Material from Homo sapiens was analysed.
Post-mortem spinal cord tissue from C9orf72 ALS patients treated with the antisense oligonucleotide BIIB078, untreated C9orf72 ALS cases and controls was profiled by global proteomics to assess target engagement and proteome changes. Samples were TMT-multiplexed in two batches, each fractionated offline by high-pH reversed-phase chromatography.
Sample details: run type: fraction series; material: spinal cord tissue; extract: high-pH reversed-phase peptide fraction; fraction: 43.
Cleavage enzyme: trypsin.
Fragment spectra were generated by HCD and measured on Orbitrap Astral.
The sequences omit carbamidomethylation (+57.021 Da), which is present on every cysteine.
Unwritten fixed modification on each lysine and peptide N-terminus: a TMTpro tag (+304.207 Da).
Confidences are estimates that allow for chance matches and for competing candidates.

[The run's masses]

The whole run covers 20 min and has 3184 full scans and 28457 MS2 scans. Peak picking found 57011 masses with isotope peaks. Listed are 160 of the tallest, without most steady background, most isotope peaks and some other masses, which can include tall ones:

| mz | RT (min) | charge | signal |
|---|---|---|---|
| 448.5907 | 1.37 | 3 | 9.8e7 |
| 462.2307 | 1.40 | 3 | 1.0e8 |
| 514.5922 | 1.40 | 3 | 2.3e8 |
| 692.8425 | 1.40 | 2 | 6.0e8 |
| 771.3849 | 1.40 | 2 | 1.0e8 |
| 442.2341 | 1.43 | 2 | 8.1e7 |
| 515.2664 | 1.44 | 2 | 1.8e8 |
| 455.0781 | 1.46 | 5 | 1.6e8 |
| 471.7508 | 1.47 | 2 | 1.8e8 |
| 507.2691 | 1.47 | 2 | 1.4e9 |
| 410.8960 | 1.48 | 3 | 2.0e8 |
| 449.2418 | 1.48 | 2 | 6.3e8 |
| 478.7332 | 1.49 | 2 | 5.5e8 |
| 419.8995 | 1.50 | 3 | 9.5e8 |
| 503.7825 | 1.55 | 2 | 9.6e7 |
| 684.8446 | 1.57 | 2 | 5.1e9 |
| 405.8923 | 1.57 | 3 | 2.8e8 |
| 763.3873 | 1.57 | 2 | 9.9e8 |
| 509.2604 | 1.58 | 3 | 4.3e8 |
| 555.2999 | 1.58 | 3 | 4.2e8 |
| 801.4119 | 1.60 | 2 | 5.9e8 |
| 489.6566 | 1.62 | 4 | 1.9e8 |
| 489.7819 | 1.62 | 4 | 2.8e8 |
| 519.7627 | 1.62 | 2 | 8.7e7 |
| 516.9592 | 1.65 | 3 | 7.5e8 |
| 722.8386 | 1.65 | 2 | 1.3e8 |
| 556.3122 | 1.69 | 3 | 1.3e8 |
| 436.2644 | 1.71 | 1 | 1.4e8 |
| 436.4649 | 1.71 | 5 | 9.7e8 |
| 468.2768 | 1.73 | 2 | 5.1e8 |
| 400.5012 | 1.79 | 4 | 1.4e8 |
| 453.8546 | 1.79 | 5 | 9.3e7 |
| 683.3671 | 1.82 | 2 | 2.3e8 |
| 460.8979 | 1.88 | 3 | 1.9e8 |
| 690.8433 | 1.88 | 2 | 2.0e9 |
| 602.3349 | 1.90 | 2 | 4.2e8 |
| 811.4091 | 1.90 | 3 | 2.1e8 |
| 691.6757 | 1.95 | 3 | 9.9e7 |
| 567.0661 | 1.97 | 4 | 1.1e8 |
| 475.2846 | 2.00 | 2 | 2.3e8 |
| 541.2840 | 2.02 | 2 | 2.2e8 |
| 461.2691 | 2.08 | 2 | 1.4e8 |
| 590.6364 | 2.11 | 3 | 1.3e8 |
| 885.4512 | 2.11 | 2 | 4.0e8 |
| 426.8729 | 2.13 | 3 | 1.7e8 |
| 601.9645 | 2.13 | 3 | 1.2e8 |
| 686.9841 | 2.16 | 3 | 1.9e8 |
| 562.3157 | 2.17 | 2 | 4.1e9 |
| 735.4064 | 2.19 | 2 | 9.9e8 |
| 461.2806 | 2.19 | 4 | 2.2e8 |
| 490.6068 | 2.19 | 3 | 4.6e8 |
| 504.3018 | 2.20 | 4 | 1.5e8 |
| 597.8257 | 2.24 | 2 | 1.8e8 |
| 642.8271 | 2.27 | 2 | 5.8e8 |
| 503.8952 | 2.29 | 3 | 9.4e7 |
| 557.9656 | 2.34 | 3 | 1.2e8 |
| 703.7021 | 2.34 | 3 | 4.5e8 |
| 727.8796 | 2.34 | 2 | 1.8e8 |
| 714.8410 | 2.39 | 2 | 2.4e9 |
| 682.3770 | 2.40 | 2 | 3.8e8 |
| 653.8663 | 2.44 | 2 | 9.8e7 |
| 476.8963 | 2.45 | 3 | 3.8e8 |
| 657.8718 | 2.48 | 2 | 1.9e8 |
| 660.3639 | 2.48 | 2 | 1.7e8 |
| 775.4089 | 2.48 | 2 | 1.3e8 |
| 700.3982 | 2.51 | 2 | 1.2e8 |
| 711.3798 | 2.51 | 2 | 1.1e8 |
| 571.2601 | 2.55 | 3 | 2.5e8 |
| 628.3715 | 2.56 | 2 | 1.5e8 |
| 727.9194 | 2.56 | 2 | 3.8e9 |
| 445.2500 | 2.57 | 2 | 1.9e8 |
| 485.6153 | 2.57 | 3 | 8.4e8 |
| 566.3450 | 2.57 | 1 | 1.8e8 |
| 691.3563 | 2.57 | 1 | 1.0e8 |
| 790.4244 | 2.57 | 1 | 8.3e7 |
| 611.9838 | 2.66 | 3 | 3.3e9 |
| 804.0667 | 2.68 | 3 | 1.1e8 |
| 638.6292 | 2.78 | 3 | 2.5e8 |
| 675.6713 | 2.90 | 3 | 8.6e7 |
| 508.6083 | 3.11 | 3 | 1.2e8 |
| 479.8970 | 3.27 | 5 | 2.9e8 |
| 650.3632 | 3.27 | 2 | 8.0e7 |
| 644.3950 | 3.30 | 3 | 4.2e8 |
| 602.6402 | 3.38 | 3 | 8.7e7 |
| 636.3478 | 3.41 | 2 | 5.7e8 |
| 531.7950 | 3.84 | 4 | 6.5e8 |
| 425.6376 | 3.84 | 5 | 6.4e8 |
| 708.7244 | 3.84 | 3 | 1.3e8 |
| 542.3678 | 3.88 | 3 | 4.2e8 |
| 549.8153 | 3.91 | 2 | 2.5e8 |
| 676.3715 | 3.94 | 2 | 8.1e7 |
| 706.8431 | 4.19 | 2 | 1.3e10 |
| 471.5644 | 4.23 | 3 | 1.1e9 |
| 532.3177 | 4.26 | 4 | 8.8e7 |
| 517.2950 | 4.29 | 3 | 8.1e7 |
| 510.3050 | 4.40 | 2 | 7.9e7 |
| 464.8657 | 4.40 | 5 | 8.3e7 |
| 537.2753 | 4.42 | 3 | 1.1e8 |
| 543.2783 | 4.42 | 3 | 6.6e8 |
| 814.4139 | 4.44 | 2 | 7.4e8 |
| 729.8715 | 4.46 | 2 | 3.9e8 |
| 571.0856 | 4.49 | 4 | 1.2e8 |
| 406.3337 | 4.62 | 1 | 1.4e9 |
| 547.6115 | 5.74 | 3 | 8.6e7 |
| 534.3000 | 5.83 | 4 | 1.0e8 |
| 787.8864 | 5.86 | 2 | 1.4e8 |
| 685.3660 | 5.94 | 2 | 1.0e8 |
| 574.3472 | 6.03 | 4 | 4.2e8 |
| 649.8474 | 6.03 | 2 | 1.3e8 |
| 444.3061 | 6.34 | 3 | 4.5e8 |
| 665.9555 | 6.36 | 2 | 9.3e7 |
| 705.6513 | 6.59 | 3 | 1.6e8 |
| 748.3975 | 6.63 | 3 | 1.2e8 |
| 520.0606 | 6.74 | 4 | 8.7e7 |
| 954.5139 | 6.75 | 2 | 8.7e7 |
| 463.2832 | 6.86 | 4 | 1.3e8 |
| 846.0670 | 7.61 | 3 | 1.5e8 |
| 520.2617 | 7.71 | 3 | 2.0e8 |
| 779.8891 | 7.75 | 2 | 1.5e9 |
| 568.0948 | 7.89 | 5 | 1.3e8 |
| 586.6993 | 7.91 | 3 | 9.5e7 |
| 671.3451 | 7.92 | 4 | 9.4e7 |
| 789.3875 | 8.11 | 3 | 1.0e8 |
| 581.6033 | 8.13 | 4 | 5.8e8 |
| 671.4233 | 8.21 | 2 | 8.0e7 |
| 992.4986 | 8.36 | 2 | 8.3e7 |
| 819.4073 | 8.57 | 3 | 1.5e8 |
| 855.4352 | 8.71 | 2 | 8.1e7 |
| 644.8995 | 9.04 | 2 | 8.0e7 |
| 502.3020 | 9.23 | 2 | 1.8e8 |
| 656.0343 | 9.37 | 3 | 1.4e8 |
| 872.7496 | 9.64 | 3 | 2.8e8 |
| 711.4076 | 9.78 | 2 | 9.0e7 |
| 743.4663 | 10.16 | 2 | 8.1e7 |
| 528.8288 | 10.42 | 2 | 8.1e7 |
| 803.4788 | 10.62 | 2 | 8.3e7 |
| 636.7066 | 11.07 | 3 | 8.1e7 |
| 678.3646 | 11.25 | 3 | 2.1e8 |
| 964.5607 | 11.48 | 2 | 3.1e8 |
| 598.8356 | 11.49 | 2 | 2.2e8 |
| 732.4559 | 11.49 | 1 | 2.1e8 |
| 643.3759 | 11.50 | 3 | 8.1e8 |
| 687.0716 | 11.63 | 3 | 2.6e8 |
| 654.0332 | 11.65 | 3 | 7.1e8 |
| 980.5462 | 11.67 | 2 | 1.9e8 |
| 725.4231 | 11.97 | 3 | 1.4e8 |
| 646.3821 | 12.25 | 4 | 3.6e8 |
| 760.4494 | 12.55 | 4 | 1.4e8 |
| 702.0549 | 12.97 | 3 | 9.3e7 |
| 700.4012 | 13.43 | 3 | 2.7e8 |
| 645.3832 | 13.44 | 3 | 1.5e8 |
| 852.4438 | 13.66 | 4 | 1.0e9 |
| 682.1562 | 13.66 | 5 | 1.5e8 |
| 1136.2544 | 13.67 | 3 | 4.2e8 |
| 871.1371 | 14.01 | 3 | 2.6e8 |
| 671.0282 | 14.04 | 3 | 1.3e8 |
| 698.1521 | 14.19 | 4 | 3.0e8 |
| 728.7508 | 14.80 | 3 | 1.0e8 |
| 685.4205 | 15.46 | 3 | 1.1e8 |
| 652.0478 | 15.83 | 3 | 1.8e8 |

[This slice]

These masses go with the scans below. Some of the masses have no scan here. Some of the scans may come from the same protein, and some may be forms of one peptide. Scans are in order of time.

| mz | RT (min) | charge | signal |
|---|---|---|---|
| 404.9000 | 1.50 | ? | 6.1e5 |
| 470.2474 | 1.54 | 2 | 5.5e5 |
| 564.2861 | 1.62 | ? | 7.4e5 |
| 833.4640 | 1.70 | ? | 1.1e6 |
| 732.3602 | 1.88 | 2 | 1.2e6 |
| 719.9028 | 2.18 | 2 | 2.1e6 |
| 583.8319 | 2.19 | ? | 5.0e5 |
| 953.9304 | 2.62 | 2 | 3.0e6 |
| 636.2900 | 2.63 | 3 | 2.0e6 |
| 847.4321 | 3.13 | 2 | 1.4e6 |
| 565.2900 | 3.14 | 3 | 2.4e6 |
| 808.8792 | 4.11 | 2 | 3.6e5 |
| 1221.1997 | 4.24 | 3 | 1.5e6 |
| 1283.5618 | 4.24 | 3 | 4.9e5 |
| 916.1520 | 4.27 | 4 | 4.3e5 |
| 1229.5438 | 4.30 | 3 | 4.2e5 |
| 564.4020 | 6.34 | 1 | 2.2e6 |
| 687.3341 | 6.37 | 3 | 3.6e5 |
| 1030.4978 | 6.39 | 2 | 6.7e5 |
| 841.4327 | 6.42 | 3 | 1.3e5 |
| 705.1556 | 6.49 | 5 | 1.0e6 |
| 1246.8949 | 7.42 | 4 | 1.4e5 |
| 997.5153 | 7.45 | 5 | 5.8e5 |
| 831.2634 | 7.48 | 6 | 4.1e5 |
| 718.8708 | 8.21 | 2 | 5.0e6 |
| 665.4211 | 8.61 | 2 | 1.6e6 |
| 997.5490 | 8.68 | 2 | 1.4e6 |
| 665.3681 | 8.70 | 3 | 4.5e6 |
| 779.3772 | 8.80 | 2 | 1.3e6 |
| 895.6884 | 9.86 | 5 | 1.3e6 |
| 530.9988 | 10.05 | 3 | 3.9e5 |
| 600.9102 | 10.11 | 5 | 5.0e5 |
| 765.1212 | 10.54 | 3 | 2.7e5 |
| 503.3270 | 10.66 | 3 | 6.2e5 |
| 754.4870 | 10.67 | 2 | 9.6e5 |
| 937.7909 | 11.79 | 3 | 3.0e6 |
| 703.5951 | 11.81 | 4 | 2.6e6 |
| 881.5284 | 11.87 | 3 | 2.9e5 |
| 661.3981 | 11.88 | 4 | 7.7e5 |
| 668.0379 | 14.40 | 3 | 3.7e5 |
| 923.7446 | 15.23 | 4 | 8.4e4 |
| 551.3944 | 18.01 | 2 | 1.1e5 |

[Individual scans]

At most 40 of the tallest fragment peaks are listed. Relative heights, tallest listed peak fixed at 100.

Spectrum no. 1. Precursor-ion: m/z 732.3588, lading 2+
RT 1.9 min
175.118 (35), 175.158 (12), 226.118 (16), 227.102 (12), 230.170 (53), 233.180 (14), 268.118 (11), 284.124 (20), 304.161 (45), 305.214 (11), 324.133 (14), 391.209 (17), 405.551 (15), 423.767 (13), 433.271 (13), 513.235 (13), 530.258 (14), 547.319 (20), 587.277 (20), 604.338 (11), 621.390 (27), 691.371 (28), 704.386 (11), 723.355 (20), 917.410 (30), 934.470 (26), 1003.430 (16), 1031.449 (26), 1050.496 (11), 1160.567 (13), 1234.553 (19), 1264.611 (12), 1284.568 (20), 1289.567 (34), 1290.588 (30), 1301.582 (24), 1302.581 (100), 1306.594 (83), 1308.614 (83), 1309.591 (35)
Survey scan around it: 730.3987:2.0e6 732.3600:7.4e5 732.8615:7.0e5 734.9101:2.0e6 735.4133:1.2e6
First choice: QNGSWGPEER
Confidence: very strong
Protein: Galectin-9 (LGALS9, O00182)
Assignments:
  175.118 y1
  304.161 y2
  530.258 y4
  587.277 y5
  917.410 y8
  1031.449 y9
  433.271 b1
  547.319 b2
  604.338 b3
  691.371 b4
  934.470 b6
  1160.567 b8
  513.235 y4-17
  723.355 parent-18^2
  284.124 internal GPE
  305.214 intact tag

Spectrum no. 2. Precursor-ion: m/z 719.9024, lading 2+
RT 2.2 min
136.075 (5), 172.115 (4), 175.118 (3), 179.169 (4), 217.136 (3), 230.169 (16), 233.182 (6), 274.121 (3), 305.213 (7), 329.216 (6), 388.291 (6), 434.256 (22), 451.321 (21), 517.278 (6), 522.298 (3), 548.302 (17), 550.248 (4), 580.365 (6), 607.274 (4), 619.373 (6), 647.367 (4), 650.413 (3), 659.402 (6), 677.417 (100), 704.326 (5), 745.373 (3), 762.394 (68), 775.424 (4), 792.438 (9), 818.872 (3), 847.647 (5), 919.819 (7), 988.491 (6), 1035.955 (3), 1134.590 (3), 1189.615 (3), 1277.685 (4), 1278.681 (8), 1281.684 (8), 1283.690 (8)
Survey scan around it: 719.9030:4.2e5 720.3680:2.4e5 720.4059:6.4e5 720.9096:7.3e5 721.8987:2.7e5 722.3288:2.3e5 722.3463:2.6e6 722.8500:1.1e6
First choice: ENVDPEK
Confidence: very strong
Protein: Gamma-soluble NSF attachment protein (NAPG, Q99747)
Assignments:
  451.321 y1
  580.365 y2
  677.417 y3
  792.438 y4
  434.256 b1
  548.302 b2
  647.367 b3
  762.394 b4
  988.491 b6
  659.402 y3-18
  775.424 y4-17
  745.373 b4-17
  619.373 a3
  305.213 intact tag

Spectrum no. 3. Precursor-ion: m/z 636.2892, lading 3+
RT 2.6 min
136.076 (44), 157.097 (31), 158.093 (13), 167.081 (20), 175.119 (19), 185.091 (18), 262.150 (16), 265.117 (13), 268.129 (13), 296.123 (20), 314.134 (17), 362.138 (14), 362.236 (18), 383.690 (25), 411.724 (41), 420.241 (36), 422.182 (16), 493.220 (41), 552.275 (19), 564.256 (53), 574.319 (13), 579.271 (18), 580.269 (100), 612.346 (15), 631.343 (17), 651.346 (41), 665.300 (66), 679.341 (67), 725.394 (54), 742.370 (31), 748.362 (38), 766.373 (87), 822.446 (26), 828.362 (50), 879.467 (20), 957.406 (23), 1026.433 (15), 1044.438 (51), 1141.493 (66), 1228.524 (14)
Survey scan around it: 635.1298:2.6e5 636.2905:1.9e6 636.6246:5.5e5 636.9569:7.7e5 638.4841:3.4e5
First choice: DCVSPSEYTAACSR
Confidence: very strong
Protein: Vacuolar protein sorting-associated protein 28 homolog (VPS28, Q9UK41)
Assignments:
  175.119 y1
  262.150 y2
  422.182 y3
  493.220 y4
  564.256 y5
  665.300 y6
  828.362 y7
  957.406 y8
  1044.438 y9
  1141.493 y10
  1228.524 y11
  420.241 b1
  580.269 b2
  679.341 b3
  766.373 b4
  158.093 y1-17
  1026.433 y9-18
  748.362 b4-18
  552.275 a2
  651.346 a3
  157.097 internal SP-28
  167.081 internal SP-18
  185.091 internal SP
  265.117 internal YT
  296.123 internal PSE-18
  314.134 internal PSE
  136.076 imm Y

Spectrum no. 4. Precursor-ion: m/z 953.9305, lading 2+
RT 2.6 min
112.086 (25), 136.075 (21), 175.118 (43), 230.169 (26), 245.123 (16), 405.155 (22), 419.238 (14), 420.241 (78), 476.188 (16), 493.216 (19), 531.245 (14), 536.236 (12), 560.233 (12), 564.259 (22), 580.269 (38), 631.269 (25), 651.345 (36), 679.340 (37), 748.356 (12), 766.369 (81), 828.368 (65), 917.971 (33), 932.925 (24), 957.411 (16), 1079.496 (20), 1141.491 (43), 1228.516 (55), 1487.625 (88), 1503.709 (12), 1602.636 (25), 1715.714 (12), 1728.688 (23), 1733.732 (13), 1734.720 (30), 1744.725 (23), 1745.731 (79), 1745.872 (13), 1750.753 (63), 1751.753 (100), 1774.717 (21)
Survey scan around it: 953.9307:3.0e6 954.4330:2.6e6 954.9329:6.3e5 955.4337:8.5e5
The same neutral mass as scan 3, in a different charge state and at about the same time. Recurring here: that scan's b4, y1, y4, y5, y7, y8, y10 and y11.
First choice: DCVSPSEYTAACSR
Confidence: very strong
Protein: Vacuolar protein sorting-associated protein 28 homolog (VPS28, Q9UK41)
Assignments:
  175.118 y1
  493.216 y4
  564.259 y5
  828.368 y7
  957.411 y8
  1141.491 y10
  1228.516 y11
  1487.625 y13
  420.241 b1
  580.269 b2
  679.340 b3
  766.369 b4
  1079.496 b7
  245.123 y2-17
  405.155 y3-17
  476.188 y4-17
  748.356 b4-18
  651.345 a3
  112.086 imm R-17
  136.075 imm Y

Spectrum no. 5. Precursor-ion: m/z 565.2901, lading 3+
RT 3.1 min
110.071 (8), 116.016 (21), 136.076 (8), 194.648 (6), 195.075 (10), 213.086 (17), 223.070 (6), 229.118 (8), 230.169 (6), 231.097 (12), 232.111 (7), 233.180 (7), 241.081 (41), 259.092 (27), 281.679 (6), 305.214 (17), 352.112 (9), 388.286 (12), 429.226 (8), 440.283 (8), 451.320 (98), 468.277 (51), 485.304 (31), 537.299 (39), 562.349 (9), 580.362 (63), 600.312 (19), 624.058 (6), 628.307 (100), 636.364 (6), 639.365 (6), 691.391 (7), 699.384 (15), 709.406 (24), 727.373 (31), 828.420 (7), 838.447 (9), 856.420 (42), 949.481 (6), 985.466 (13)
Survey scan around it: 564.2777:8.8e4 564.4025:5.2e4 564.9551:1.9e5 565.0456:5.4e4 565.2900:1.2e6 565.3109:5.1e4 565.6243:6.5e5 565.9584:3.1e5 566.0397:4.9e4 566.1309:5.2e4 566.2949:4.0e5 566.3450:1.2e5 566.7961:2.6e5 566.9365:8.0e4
First choice: YCVEEEEK
Confidence: very strong
Protein: General transcription factor II-I (GTF2I, P78347)
Assignments:
  451.320 y1
  580.362 y2
  709.406 y3
  838.447 y4
  468.277 b1
  628.307 b2
  727.373 b3
  856.420 b4
  985.466 b5
  562.349 y2-18
  281.679 y2-18^2
  691.391 y3-18
  949.481 y5-18
  440.283 a1
  600.312 a2
  699.384 a3
  828.420 a4
  229.118 internal VE
  231.097 internal EE-28
  241.081 internal EE-18
  259.092 internal EE
  136.076 imm Y
  305.214 intact tag

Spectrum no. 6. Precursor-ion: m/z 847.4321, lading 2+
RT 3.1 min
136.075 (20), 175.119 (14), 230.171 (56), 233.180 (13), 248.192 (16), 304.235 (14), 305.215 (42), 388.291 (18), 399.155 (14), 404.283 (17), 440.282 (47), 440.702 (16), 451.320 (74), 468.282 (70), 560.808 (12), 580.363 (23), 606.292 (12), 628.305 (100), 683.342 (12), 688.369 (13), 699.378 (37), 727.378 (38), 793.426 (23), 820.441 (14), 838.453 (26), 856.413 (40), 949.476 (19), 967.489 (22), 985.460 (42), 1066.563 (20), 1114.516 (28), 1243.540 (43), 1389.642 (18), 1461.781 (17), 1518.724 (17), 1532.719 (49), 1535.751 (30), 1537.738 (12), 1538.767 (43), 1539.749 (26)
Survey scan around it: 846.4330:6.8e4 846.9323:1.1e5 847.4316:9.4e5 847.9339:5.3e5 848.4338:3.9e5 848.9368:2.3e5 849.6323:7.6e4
Same neutral mass as scan 5, at another charge and at about the same time. Shared peaks include scan 5's b1, b2, b3, b4, b5, y1, y2 and y4.
First choice: YCVEEEEK
Confidence: very strong
Protein: General transcription factor II-I (GTF2I, P78347)
Assignments:
  451.320 y1
  580.363 y2
  838.453 y4
  967.489 y5
  1066.563 y6
  468.282 b1
  628.305 b2
  727.378 b3
  856.413 b4
  985.460 b5
  1114.516 b6
  1243.540 b7
  820.441 y4-18
  949.476 y5-18
  440.282 a1
  699.378 a3
  136.075 imm Y
  305.215 intact tag

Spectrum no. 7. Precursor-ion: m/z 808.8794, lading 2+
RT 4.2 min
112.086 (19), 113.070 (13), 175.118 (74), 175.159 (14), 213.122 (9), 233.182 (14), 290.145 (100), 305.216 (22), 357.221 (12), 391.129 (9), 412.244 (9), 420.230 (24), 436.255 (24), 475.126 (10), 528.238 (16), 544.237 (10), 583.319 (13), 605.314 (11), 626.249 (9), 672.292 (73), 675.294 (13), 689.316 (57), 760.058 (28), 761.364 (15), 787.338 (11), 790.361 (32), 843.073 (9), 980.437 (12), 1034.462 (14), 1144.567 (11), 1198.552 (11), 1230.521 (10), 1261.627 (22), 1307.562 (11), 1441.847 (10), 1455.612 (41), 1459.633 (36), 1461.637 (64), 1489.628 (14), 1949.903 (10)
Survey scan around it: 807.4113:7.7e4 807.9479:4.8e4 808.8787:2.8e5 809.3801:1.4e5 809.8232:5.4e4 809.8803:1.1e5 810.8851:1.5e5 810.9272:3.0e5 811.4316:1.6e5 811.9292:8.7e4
First choice: MFTEDQGVDDR
Confidence: very strong
Protein: Nuclear autoantigen Sp-100 (SP100, P23497)
Assignments:
  175.118 y1
  290.145 y2
  689.316 y6
  436.255 b1
  583.319 b2
  544.237 y5-17
  672.292 y6-17
  112.086 imm R-17
  305.216 intact tag

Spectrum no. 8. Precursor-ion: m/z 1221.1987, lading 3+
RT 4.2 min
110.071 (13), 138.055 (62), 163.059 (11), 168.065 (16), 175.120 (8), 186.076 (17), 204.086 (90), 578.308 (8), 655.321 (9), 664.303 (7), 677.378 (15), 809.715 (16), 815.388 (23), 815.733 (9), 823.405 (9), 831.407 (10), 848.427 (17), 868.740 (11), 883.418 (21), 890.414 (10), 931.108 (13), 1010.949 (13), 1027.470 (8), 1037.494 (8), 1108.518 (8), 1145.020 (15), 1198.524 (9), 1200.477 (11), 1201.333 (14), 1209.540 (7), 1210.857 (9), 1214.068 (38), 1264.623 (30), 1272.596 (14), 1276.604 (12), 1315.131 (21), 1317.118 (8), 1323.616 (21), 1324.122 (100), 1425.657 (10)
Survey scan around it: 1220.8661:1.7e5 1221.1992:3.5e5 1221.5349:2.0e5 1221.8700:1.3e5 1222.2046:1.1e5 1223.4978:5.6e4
First choice: SDAVSHTGN[Glycan:HexNAc2Hex5]YTCEVTELTR at M+1
Confidence: strong
Protein: Leukocyte surface antigen CD47 (CD47, Q08722)
Assignments:
  175.120 y1
  1108.518 y9
  578.308 b3
  677.378 b4
  1425.657 y12-17
  138.055 ox HexNAc fragment
  168.065 ox HexNAc-2H2O
  186.076 ox HexNAc-H2O
  204.086 ox HexNAc
  815.388 Y0^3
  1324.122 Y1^2
  110.071 imm H

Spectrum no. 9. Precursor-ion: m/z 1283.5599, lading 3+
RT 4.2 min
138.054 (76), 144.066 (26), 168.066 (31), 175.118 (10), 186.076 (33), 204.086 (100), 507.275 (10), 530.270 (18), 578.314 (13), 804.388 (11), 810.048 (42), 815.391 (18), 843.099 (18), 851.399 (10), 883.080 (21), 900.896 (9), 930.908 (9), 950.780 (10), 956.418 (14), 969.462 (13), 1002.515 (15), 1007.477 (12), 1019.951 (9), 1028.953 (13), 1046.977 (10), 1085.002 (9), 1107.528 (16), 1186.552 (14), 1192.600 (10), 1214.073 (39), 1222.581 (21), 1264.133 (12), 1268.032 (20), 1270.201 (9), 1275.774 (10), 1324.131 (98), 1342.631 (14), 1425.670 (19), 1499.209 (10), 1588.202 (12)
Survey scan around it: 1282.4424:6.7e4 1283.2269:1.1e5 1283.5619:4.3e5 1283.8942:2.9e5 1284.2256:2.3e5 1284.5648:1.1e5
First choice: SDAVSHTGNYTCEVTELTR plus an N-glycan near 1403 Da; its composition is open, taking the precursor as the M+1 isotope peak
Confidence: strong
Protein: Leukocyte surface antigen CD47 (CD47, Q08722)
Assignments:
  175.118 y1
  1007.477 y8
  969.462 y17^2
  507.275 b2
  578.314 b3
  1002.515 b7
  530.270 b8^2
  1085.002 b17^2
  1019.951 b16-17^2
  138.054 ox HexNAc fragment
  144.066 ox HexNAc fragment
  168.066 ox HexNAc-2H2O
  186.076 ox HexNAc-H2O
  204.086 ox HexNAc
  815.391 Y0^3
  883.080 Y1^3
  950.780 Y2^3
  1222.581 Y0^2
  1324.131 Y1^2
  1425.670 Y2^2

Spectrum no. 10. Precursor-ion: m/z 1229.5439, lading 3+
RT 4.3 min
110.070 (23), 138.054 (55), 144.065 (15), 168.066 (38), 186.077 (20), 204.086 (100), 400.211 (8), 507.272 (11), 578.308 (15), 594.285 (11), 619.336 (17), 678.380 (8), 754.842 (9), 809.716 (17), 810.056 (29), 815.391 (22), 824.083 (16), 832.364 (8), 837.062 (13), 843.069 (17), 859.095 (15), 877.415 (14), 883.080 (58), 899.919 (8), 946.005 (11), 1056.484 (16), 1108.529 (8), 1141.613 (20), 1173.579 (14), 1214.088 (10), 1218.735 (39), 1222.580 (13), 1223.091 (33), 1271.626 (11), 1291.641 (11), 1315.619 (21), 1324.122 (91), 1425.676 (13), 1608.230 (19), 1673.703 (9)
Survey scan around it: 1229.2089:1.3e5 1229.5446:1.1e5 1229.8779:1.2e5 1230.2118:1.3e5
First choice: SDAVSHTGNYTCEVTELTR plus an N-glycan near 1241 Da; its composition is open, taking the precursor as the M+1 isotope peak
Confidence: strong
Protein: Leukocyte surface antigen CD47 (CD47, Q08722)
Assignments:
  619.336 y5
  1108.529 y9
  507.272 b2
  578.308 b3
  1173.579 b9
  832.364 y14-17^2
  138.054 ox HexNAc fragment
  144.065 ox HexNAc fragment
  168.066 ox HexNAc-2H2O
  186.077 ox HexNAc-H2O
  204.086 ox HexNAc
  815.391 Y0^3
  883.080 Y1^3
  1222.580 Y0^2
  1324.122 Y1^2
  110.070 imm H
  1223.091 Y0^2 isotope

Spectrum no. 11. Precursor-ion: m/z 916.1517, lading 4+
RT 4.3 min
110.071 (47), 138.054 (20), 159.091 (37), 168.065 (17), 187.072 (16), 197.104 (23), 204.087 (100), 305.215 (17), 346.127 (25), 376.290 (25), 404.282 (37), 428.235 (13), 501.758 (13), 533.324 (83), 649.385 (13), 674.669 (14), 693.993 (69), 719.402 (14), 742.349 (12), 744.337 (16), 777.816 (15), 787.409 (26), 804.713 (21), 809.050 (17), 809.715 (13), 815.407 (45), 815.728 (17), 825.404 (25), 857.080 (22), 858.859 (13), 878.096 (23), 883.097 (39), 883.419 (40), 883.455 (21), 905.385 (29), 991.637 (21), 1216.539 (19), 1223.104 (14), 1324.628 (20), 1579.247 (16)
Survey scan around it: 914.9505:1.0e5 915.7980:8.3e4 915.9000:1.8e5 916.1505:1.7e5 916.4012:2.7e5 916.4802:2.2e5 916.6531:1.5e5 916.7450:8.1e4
First choice: no confident match

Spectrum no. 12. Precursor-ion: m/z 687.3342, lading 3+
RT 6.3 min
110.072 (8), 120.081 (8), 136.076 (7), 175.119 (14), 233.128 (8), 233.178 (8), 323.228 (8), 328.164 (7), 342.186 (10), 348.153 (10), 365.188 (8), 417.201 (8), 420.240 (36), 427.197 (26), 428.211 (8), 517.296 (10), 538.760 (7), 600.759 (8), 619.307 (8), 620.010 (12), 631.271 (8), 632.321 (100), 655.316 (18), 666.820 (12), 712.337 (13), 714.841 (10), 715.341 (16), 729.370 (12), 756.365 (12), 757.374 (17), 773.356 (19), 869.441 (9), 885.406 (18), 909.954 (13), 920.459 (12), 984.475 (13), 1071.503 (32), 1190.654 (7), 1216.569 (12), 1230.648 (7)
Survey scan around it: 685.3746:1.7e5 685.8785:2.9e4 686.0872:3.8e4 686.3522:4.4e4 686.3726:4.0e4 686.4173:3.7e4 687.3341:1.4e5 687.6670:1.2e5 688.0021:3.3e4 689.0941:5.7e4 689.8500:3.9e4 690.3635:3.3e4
First choice: DPDPPYSVETPYGYR
Confidence: very strong
Protein: KN motif and ankyrin repeat domain-containing protein 2 (KANK2, Q63ZY3)
Assignments:
  175.119 y1
  655.316 y5
  328.164 y5^2
  756.365 y6
  885.406 y7
  984.475 y8
  1071.503 y9
  714.841 y12^2
  420.240 b1
  517.296 b2
  632.321 b3
  729.370 b4
  1216.569 y10-18
  348.153 internal PYS
  136.076 imm Y
  715.341 y12^2 isotope

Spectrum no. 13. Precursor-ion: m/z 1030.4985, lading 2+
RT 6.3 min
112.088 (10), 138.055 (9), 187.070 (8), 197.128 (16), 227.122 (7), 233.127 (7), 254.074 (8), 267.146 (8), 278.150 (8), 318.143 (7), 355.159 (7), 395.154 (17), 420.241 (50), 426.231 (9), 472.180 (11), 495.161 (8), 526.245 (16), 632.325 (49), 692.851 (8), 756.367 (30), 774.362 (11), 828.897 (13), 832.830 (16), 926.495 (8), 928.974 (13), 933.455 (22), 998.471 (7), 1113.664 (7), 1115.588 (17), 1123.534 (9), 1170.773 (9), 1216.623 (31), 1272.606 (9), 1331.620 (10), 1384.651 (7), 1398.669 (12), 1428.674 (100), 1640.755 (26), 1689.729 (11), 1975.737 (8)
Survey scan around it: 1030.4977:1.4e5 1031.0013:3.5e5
Same neutral mass as scan 12, in a different charge state and at about the same time. Shared peaks include that scan's b1, b3 and y6.
First choice: DPDPPYSVETPYGYR
Confidence: strong
Protein: KN motif and ankyrin repeat domain-containing protein 2 (KANK2, Q63ZY3)
Assignments:
  756.367 y6
  1331.620 y11
  1428.674 y12
  1640.755 y14
  420.241 b1
  632.325 b3
  318.143 internal PYG
  112.088 imm R-17

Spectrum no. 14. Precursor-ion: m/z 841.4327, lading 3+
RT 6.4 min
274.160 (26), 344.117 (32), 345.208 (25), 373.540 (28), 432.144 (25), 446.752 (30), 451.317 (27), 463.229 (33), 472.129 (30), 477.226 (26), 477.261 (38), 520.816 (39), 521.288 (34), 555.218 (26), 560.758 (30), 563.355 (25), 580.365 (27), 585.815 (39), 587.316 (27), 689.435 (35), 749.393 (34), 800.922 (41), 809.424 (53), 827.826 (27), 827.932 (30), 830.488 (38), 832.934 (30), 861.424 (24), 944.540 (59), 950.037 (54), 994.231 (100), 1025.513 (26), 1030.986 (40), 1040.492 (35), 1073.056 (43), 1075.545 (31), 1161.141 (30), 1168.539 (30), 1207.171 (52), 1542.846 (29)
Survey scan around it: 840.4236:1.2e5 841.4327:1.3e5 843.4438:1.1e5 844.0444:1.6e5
First choice: SEPVINNDNPLESNDEK
Confidence: strong
Protein: Nuclear autoantigen Sp-100 (SP100, P23497)
Assignments:
  451.317 y1
  580.365 y2
  809.424 y4
  1025.513 y6
  521.288 b2
  830.488 b5
  944.540 b6

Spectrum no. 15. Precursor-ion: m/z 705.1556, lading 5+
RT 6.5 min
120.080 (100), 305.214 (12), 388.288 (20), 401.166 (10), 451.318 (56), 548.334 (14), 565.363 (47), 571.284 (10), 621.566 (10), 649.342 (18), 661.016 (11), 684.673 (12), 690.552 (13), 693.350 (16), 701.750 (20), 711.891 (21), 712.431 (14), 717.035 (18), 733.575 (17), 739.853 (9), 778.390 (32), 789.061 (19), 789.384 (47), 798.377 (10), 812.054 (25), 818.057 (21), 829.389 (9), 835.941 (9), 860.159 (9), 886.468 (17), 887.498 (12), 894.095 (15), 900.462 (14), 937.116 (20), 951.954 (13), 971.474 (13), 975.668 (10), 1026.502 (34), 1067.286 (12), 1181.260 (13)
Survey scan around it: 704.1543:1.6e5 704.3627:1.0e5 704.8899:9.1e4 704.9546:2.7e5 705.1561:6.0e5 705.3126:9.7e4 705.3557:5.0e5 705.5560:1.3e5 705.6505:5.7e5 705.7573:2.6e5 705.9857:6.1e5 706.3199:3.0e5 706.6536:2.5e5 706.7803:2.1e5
First choice: SQEEPKDTFEHDPSESIDEFNK at M+1
Confidence: very strong
Protein: Bcl-2-associated transcription factor 1 (BCLAF1, Q9NYF8)
Assignments:
  451.318 y1
  565.363 y2
  712.431 y3
  649.342 b3
  778.390 b4
  711.891 b7^2
  835.941 b9^2
  900.462 b10^2
  1026.502 b12^2
  684.673 b12^3
  717.035 b13^3
  789.061 b15^3
  818.057 b16^3
  894.095 b18^3
  937.116 b19^3
  548.334 y2-17
  401.166 internal PSES
  120.080 imm F
  305.214 intact tag

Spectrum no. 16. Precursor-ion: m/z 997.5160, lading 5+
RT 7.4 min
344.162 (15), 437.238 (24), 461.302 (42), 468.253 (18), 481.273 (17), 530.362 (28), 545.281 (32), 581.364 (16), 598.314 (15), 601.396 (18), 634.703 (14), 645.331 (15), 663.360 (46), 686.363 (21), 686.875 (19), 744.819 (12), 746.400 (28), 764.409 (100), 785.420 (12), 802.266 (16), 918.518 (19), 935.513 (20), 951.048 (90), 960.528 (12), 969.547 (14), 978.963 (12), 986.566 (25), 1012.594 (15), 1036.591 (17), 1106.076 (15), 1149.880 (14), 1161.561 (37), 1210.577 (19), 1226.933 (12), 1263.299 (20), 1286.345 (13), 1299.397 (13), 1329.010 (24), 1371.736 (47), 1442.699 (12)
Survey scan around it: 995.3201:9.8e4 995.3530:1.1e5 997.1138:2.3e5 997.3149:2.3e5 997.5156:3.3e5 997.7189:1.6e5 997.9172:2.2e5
First choice: ETQTPVM[Oxidation]AQPKEDEEEDDDVVAPKPPIEPEEEK at M+2
Confidence: moderate
Lower-ranked matches: ETQTPVMAQP[Oxidation]KEDEEEDDDVVAPKPPIEPEEEK at M+2 - very weak
Same sequence; the site is what is uncertain.
Protein: Cytoplasmic dynein 1 intermediate chain 2 (DYNC1I2, Q13409)
Assignments (top candidate):
  935.513 y5
  468.253 y5^2
  1371.736 y9
  686.363 y9^2
  951.048 y11^2
  986.566 y12^2
  663.360 b3
  764.409 b4
  960.528 b6
  918.518 b11^2
  746.400 b4-18
  1161.561 b8-17
  344.162 internal PVM[Oxidation]
  437.238 internal PPIE
  530.362 internal PK
  601.396 internal APK

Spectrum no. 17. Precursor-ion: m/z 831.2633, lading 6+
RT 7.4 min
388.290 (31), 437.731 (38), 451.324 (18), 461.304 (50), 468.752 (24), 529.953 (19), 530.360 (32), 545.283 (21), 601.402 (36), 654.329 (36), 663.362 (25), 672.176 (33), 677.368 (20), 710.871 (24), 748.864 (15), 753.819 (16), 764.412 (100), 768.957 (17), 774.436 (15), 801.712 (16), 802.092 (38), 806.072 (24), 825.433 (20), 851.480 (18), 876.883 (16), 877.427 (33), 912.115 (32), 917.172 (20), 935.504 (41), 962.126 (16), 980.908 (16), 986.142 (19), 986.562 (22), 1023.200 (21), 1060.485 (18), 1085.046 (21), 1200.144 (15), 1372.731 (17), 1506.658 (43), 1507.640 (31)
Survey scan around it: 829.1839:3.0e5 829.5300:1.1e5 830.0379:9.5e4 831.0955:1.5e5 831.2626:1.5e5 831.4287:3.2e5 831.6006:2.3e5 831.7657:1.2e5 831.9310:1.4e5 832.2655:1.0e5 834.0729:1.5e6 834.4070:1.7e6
First choice: ETQTPVM[Oxidation]AQPKEDEEEDDDVVAPKPPIEPEEEK at M+1
Confidence: weak
Protein: Cytoplasmic dynein 1 intermediate chain 2 (DYNC1I2, Q13409), if the peptide is right
Assignments:
  451.324 y1
  935.504 y5
  986.562 y12^2
  663.362 b3
  764.412 b4
  677.368 y9-18^2
  601.402 internal APK
  774.436 internal PKED

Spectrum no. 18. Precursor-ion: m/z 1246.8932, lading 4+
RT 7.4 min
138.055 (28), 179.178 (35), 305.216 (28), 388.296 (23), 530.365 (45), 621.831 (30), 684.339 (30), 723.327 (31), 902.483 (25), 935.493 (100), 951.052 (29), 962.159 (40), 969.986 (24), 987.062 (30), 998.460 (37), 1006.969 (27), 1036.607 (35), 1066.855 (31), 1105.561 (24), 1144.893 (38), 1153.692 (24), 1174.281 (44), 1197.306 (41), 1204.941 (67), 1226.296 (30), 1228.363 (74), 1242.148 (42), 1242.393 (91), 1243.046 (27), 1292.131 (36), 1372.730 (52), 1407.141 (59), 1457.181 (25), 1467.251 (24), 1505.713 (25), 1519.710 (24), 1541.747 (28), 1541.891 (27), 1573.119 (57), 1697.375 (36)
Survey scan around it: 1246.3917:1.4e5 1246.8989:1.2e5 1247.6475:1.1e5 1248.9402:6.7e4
First choice: ETQTPVM[Oxidation]AQPKEDEEEDDDVVAPKPPIEPEEEK at M+3
Confidence: very weak
Lower-ranked matches: ETQTPVM[Oxidation]AQ[Deamidated]PKEDEEEDDDVVAPKPPIEPEEEK at M+2 - very weak
The extra dalton could be deamidation or an isotope peak.
Protein: Cytoplasmic dynein 1 intermediate chain 2 (DYNC1I2, Q13409), if the peptide is right
Assignments (top candidate):
  935.493 y5
  951.052 y11^2
  1505.713 b21^2
  305.216 intact tag

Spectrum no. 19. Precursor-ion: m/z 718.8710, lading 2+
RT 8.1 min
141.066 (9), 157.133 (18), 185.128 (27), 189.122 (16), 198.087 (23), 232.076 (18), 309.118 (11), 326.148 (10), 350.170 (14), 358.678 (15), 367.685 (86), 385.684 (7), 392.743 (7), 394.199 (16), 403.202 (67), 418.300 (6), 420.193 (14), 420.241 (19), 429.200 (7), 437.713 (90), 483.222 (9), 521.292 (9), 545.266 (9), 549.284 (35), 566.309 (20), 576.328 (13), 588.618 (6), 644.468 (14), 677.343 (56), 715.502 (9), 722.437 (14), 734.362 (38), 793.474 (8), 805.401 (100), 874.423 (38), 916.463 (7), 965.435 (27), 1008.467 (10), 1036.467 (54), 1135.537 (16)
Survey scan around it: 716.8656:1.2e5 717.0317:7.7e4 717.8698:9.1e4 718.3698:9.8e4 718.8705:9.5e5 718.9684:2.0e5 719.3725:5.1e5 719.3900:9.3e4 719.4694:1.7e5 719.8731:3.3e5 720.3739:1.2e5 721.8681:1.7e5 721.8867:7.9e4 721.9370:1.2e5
First choice: DEQGACAVLAV
Confidence: very strong
Protein: Macrophage-capping protein (CAPG, P40121)
Assignments:
  189.122 y2
  420.241 b1
  549.284 b2
  677.343 b3
  734.362 b4
  805.401 b5
  965.435 b6
  1036.467 b7
  1135.537 b8
  521.292 a2
  1008.467 a7

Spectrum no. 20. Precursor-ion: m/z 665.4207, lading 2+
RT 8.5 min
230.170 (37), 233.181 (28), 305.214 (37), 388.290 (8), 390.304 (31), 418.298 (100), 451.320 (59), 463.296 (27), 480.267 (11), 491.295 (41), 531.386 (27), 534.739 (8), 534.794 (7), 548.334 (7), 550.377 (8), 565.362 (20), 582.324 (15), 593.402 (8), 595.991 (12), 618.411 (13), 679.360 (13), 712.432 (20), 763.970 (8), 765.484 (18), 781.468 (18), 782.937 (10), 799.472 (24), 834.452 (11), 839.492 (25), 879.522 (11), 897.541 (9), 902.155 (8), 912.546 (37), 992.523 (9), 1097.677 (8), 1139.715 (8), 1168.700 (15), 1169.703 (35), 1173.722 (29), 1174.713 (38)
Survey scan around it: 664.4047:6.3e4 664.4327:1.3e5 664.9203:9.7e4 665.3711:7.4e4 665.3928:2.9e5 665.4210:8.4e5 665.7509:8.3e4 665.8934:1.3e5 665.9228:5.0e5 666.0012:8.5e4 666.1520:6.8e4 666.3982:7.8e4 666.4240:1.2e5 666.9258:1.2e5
First choice: no peptide assigned

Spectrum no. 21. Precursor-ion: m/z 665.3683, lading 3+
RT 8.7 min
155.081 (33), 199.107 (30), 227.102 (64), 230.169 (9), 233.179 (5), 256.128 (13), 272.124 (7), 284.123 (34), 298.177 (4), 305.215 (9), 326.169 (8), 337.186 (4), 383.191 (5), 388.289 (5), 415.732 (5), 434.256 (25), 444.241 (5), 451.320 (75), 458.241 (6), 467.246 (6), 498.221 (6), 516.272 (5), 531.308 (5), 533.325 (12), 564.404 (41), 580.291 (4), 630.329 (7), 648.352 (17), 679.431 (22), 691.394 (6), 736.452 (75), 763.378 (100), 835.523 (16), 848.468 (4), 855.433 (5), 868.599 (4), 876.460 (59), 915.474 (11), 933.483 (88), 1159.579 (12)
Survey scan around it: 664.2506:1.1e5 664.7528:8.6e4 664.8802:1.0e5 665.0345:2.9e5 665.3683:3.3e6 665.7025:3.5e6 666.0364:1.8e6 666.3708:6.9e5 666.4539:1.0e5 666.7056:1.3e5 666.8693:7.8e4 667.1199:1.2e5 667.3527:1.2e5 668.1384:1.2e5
First choice: EVDDLGPEVGDIK
Confidence: very strong
Protein: ATP-dependent RNA helicase DHX15 (DHX15, O43143)
Assignments:
  451.320 y1
  564.404 y2
  679.431 y3
  736.452 y4
  835.523 y5
  531.308 y7^2
  434.256 b1
  533.325 b2
  648.352 b3
  763.378 b4
  876.460 b5
  933.483 b6
  1159.579 b8
  915.474 b6-18
  848.468 a5
  155.081 internal GP
  199.107 internal PE-28
  227.102 internal PE
  272.124 internal VGD
  284.123 internal GPE
  326.169 internal PEV
  383.191 internal DLGP
  498.221 internal PEVGD
  305.215 intact tag

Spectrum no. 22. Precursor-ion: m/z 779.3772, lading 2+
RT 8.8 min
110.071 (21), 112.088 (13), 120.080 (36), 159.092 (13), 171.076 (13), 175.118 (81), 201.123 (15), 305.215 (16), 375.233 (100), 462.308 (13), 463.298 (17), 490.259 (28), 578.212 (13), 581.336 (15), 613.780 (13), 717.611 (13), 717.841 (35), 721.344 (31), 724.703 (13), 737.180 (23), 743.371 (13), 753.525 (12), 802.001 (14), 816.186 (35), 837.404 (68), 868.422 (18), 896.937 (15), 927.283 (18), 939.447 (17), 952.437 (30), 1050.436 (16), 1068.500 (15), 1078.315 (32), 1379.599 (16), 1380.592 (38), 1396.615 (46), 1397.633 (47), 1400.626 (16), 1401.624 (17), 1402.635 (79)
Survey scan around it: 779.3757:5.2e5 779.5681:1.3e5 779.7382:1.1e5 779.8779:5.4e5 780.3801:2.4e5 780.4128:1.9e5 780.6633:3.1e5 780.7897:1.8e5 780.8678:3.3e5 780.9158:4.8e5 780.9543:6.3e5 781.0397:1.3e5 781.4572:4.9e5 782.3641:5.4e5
First choice: WN[Deamidated]DFAEDSLR
Confidence: very strong
Protein: Dynamin-like GTPase OPA1, mitochondrial (OPA1, O60313)
Assignments:
  175.118 y1
  375.233 y3
  490.259 y4
  837.404 y7
  952.437 y8
  721.344 b3
  868.422 b4
  939.447 b5
  1068.500 b6
  1050.436 y9-17
  463.298 a1
  201.123 internal SL
  112.088 imm R-17
  120.080 imm F
  159.092 imm W
  305.215 intact tag

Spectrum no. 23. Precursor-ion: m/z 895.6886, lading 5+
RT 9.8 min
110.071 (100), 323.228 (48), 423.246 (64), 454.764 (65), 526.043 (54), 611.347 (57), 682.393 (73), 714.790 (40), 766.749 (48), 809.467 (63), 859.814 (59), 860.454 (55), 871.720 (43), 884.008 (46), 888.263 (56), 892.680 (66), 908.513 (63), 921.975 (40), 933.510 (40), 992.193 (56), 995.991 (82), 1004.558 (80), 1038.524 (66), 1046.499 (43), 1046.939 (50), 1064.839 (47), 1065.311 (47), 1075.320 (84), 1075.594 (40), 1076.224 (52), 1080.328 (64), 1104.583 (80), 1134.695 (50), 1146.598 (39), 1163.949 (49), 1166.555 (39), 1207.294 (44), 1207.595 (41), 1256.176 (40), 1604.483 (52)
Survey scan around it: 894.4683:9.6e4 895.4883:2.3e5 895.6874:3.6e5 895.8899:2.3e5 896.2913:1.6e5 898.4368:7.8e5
First choice: none found

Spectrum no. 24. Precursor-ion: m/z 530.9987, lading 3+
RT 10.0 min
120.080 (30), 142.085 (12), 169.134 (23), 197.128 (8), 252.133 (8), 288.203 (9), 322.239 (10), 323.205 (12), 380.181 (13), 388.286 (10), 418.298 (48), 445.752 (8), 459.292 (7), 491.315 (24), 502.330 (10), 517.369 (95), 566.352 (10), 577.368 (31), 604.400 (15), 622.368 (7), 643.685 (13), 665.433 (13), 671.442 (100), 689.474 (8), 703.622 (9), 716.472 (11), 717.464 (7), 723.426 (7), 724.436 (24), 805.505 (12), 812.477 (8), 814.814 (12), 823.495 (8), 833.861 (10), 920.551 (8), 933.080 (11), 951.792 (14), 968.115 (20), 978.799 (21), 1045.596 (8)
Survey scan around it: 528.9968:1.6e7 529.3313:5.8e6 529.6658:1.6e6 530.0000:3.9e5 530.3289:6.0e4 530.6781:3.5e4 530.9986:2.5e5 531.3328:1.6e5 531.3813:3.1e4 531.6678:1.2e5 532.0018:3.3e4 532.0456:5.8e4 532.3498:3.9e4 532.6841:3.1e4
First choice: LVPGPVFGS[Dehydrated]K
Confidence: strong
Protein: Vesicular integral-membrane protein VIP36 (LMAN2, Q12907)
Assignments:
  577.368 y3
  724.436 y4
  823.495 y5
  920.551 y6
  418.298 b1
  517.369 b2
  671.442 b4
  502.330 y2-18
  169.134 internal VP-28
  197.128 internal VP
  252.133 internal PGP
  120.080 imm F

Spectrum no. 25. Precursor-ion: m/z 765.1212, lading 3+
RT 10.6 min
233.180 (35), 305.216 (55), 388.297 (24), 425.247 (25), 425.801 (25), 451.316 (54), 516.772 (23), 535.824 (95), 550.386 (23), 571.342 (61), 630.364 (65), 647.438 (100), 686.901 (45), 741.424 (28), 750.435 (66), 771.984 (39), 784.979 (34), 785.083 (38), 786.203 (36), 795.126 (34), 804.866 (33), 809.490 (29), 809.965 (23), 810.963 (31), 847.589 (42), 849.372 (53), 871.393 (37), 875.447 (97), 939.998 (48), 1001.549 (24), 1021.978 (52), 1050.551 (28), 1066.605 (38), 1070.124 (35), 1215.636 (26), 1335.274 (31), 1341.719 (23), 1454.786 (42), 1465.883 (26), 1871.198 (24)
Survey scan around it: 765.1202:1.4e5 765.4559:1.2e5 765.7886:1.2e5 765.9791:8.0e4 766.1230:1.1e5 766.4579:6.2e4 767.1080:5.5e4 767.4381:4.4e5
First choice: KFGEAIGMGFPVK
Confidence: very strong
Protein: General transcription factor II-I (GTF2I, P78347)
Assignments:
  451.316 y1
  550.386 y2
  647.438 y3
  535.824 b4^2
  571.342 b5^2
  741.424 b9-18^2

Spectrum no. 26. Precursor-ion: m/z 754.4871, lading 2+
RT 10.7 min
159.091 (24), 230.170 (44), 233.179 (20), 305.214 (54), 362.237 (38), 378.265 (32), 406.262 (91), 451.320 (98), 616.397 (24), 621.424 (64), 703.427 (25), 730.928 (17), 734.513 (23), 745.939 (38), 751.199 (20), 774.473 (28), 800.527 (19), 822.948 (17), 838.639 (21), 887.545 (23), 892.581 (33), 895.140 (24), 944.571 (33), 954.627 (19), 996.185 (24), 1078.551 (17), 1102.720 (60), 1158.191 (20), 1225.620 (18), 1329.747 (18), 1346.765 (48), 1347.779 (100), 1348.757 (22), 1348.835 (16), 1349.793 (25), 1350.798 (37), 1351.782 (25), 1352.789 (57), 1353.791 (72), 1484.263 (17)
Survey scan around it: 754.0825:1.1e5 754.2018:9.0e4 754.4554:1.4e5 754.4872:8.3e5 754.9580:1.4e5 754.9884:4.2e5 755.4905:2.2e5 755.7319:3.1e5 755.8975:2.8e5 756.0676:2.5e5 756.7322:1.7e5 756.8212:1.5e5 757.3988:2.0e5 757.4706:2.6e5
First choice: TPLSALGLK
Confidence: very strong
Protein: Tensin-1 (TNS1, Q9HBL0)
Assignments:
  451.320 y1
  621.424 y3
  734.513 y4
  892.581 y6
  1102.720 y8
  406.262 b1
  616.397 b3
  703.427 b4
  774.473 b5
  887.545 b6
  944.571 b7
  378.265 a1
  305.214 intact tag

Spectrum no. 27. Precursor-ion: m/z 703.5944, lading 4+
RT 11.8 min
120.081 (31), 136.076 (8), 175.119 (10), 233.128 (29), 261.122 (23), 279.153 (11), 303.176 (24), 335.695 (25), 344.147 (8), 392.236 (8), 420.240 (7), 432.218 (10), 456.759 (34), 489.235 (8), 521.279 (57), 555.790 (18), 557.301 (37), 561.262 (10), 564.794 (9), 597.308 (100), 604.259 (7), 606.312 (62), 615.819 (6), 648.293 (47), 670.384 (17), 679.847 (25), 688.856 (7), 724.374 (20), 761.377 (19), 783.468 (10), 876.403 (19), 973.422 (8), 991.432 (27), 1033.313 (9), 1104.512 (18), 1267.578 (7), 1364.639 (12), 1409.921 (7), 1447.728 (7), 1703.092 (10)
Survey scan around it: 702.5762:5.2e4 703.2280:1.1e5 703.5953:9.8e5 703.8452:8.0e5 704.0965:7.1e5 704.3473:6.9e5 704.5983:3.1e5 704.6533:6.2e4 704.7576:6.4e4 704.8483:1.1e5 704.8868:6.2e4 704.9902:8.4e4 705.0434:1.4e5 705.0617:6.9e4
First choice: DHLLEESTFAPYIDDLSEEQR
Confidence: very strong
Protein: Reticulon-1 (RTN1, Q16799)
Assignments:
  175.119 y1
  303.176 y2
  432.218 y3
  561.262 y4
  648.293 y5
  761.377 y6
  876.403 y7
  991.432 y8
  1104.512 y9
  1267.578 y10
  1364.639 y11
  420.240 b1
  557.301 b2
  279.153 b2^2
  670.384 b3
  335.695 b3^2
  783.468 b4
  392.236 b4^2
  456.759 b5^2
  521.279 b6^2
  564.794 b7^2
  688.856 b9^2
  1447.728 b10
  724.374 b10^2
  973.422 y8-18
  555.790 b7-18^2
  606.312 b8-18^2
  679.847 b9-18^2
  233.128 internal PY-28
  261.122 internal PY
  344.147 internal IDD
  489.235 internal PYID
  604.259 internal PYIDD
  120.081 imm F
  136.076 imm Y

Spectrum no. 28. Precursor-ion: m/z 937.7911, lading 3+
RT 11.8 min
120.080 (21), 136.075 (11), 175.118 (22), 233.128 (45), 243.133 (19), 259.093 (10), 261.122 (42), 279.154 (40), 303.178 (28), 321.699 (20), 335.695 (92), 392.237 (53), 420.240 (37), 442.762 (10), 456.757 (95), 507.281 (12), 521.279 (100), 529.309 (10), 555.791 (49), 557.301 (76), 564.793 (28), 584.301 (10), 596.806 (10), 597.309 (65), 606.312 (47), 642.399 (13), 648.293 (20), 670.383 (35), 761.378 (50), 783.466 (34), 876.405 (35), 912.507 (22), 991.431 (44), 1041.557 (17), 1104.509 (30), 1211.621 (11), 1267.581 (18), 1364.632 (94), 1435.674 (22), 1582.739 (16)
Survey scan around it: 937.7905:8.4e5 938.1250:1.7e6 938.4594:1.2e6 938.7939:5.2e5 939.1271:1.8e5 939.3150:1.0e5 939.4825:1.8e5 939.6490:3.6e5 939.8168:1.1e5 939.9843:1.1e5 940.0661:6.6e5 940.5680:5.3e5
Same neutral mass as scan 27, at another charge and at about the same time. The peaks in common include scan 27's y2, y5, y6, y7, y8, y9, y10 and y11.
First choice: DHLLEESTFAPYIDDLSEEQR
Confidence: very strong
Protein: Reticulon-1 (RTN1, Q16799)
Assignments:
  175.118 y1
  303.178 y2
  648.293 y5
  761.378 y6
  876.405 y7
  991.431 y8
  1104.509 y9
  1267.581 y10
  1364.632 y11
  1435.674 y12
  1582.739 y13
  420.240 b1
  557.301 b2
  279.154 b2^2
  670.383 b3
  335.695 b3^2
  783.466 b4
  392.237 b4^2
  912.507 b5
  456.757 b5^2
  1041.557 b6
  521.279 b6^2
  564.793 b7^2
  555.791 b7-18^2
  1211.621 b8-18
  606.312 b8-18^2
  529.309 a2
  233.128 internal PY-28
  243.133 internal LE
  259.093 internal EE
  261.122 internal PY
  120.080 imm F
  136.075 imm Y

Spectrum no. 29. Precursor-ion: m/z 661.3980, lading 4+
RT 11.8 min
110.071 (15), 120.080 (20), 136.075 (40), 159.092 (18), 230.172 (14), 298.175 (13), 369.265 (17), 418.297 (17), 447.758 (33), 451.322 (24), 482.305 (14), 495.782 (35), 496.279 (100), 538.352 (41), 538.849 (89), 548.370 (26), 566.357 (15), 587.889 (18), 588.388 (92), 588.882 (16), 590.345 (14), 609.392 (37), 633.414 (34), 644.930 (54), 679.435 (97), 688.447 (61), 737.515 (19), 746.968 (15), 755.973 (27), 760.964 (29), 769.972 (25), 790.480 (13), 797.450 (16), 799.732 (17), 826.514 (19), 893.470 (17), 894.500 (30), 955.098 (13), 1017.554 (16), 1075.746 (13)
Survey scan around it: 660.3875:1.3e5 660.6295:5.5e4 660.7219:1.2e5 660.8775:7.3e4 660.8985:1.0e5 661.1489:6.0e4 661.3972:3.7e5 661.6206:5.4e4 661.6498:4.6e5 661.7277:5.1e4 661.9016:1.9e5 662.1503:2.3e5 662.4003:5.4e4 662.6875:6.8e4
First choice: KPELVISYLPPGMASK
Confidence: very strong
Protein: General transcription factor II-I (GTF2I, P78347)
Assignments:
  451.322 y1
  538.352 y2
  609.392 y3
  797.450 y5
  894.500 y6
  447.758 y6^2
  496.279 y7^2
  737.515 b1
  369.265 b1^2
  482.305 b3^2
  538.849 b4^2
  588.388 b5^2
  644.930 b6^2
  688.447 b7^2
  769.972 b8^2
  826.514 b9^2
  679.435 b7-18^2
  760.964 b8-18^2
  136.075 imm Y

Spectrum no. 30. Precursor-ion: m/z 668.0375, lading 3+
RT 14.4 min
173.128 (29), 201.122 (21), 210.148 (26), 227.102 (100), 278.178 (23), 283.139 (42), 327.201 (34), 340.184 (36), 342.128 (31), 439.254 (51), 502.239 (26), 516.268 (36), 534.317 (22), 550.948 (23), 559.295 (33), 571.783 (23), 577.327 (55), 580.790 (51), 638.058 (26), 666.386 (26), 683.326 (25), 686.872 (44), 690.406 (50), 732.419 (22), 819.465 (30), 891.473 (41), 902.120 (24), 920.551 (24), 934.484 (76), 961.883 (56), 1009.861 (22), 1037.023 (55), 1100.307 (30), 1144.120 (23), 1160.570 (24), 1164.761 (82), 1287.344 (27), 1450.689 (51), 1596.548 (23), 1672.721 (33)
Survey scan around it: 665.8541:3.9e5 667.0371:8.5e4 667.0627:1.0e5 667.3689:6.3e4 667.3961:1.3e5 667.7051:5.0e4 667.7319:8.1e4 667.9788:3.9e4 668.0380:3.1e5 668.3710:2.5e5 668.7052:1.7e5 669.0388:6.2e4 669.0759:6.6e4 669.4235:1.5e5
First choice: R[Deamidated]DIEDPEIVVQATVL
Confidence: strong
Protein: Pyridoxal kinase (PDXK, O00764)
Assignments:
  577.327 b2
  690.406 b3
  819.465 b4
  934.484 b5
  516.268 b6^2
  1160.570 b7
  580.790 b7^2
  686.872 b9^2
  571.783 b7-18^2
  327.201 internal VVQ
  340.184 internal PEI
  342.128 internal EDP
  439.254 internal PEIV
  666.386 internal PEIVVQ

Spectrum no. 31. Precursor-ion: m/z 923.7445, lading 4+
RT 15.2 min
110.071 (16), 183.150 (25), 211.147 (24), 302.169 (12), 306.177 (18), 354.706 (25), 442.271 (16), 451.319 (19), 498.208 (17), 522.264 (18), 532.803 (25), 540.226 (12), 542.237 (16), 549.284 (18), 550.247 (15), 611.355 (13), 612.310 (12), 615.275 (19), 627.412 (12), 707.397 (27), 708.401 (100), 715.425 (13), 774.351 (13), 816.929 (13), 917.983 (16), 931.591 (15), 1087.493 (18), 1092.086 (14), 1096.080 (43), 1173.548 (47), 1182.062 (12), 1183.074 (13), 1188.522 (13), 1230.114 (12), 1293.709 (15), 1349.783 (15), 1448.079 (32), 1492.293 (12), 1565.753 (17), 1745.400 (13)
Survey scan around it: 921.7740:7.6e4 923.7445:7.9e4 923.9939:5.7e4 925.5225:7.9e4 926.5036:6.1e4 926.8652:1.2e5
First choice: GCPNEPNFGSLSALVYQHSIIPLALPCK at M+1
Confidence: weak
Protein: Tensin-1 (TNS1, Q9HBL0), if the peptide is right
Assignments:
  451.319 y1
  611.355 y2
  306.177 y2^2
  708.401 y3
  354.706 y3^2
  522.264 b2
  1182.062 b19^2
  1492.293 b25^2
  1173.548 b19-17^2
  1230.114 b20-17^2
  110.071 imm H

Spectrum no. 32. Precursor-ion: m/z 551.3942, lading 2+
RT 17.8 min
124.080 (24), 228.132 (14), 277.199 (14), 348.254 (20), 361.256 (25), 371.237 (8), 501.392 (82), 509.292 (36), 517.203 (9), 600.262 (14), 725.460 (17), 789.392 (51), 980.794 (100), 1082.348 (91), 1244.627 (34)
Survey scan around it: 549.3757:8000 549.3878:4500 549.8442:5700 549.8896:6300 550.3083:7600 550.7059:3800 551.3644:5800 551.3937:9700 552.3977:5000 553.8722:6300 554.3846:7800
First choice: unassigned

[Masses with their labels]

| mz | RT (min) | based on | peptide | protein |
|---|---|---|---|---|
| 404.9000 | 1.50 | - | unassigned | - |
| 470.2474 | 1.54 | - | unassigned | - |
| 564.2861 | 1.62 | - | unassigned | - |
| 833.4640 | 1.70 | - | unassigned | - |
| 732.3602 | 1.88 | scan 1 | QNGSWGPEER | LGALS9 |
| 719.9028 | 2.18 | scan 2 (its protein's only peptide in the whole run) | ENVDPEK | NAPG (rests on one peptide) |
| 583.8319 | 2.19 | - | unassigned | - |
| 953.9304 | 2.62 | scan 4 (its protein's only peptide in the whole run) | DCVSPSEYTAACSR | VPS28 (rests on one peptide) |
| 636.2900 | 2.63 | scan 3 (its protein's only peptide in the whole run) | DCVSPSEYTAACSR | VPS28 (rests on one peptide) |
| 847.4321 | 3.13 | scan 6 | YCVEEEEK | GTF2I |
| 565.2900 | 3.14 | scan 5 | YCVEEEEK | GTF2I |
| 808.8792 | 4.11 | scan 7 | MFTEDQGVDDR | SP100 |
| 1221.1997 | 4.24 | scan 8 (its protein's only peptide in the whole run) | SDAVSHTGN[Glycan:HexNAc2Hex5]YTCEVTELTR at M+1 | CD47 (rests on one peptide) |
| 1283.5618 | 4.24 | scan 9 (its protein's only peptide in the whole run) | SDAVSHTGNYTCEVTELTR carrying about 1403 Da of N-glycan of unsettled composition, taking the precursor as the M+1 isotope peak | CD47 (rests on one peptide) |
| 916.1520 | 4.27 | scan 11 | unassigned | - |
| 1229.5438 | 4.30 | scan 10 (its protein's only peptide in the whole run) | SDAVSHTGNYTCEVTELTR with an N-glycan of about 1241 Da, composition not settled, taking the precursor as the M+1 isotope peak | CD47 (rests on one peptide) |
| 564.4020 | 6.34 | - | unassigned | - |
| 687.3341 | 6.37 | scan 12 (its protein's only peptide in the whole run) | DPDPPYSVETPYGYR | KANK2 (rests on one peptide) |
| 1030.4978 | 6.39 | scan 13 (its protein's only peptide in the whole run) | DPDPPYSVETPYGYR | KANK2 (rests on one peptide) |
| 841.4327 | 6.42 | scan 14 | SEPVINNDNPLESNDEK | SP100 |
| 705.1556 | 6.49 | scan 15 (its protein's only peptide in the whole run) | SQEEPKDTFEHDPSESIDEFNK at M+1 | BCLAF1 (rests on one peptide) |
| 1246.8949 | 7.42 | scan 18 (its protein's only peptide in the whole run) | ETQTPVM[Oxidation]AQPKEDEEEDDDVVAPKPPIEPEEEK at M+3 (only a guess) | DYNC1I2, if the peptide is right (rests on one peptide) |
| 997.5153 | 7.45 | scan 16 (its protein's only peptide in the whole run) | ETQTPVM[Oxidation]AQPKEDEEEDDDVVAPKPPIEPEEEK at M+2 (site uncertain) | DYNC1I2 (rests on one peptide) |
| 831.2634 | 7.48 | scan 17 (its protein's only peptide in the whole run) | ETQTPVM[Oxidation]AQPKEDEEEDDDVVAPKPPIEPEEEK at M+1 (uncertain) | DYNC1I2, if the peptide is right (rests on one peptide) |
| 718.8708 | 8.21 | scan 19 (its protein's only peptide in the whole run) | DEQGACAVLAV | CAPG (rests on one peptide) |
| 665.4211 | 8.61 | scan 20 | unassigned | - |
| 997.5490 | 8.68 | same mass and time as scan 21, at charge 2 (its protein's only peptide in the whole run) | EVDDLGPEVGDIK | DHX15 (rests on one peptide) |
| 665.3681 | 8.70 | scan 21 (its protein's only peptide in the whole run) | EVDDLGPEVGDIK | DHX15 (rests on one peptide) |
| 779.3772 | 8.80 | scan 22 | WN[Deamidated]DFAEDSLR | OPA1 |
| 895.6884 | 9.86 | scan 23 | unassigned | - |
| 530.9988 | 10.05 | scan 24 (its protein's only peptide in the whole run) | LVPGPVFGS[Dehydrated]K | LMAN2 (rests on one peptide) |
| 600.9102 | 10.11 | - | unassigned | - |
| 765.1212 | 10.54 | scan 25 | KFGEAIGMGFPVK | GTF2I |
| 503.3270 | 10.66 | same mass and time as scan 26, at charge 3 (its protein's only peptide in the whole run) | TPLSALGLK | TNS1 (rests on one peptide) |
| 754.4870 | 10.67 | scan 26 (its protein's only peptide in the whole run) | TPLSALGLK | TNS1 (rests on one peptide) |
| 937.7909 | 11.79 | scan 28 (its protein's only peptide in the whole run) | DHLLEESTFAPYIDDLSEEQR | RTN1 (rests on one peptide) |
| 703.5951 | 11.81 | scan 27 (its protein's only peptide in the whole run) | DHLLEESTFAPYIDDLSEEQR | RTN1 (rests on one peptide) |
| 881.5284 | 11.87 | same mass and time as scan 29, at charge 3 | KPELVISYLPPGMASK | GTF2I |
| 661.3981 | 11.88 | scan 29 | KPELVISYLPPGMASK | GTF2I |
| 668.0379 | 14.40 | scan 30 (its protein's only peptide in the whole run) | R[Deamidated]DIEDPEIVVQATVL | PDXK (rests on one peptide) |
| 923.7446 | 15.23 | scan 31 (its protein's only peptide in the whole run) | GCPNEPNFGSLSALVYQHSIIPLALPCK at M+1 (uncertain) | TNS1, if the peptide is right (rests on one peptide) |
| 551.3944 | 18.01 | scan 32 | unassigned | - |

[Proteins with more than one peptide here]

- Scans 5, 6, 25 and 29: 3 peptides of General transcription factor II-I (GTF2I, P78347). These scans cover residues 79-86, 645-660 and 879-891 of its 998 residues.
- Scans 7 and 14: 2 peptides of Nuclear autoantigen Sp-100 (SP100, P23497). These scans cover residues 37-47 and 350-366 of its 879 residues.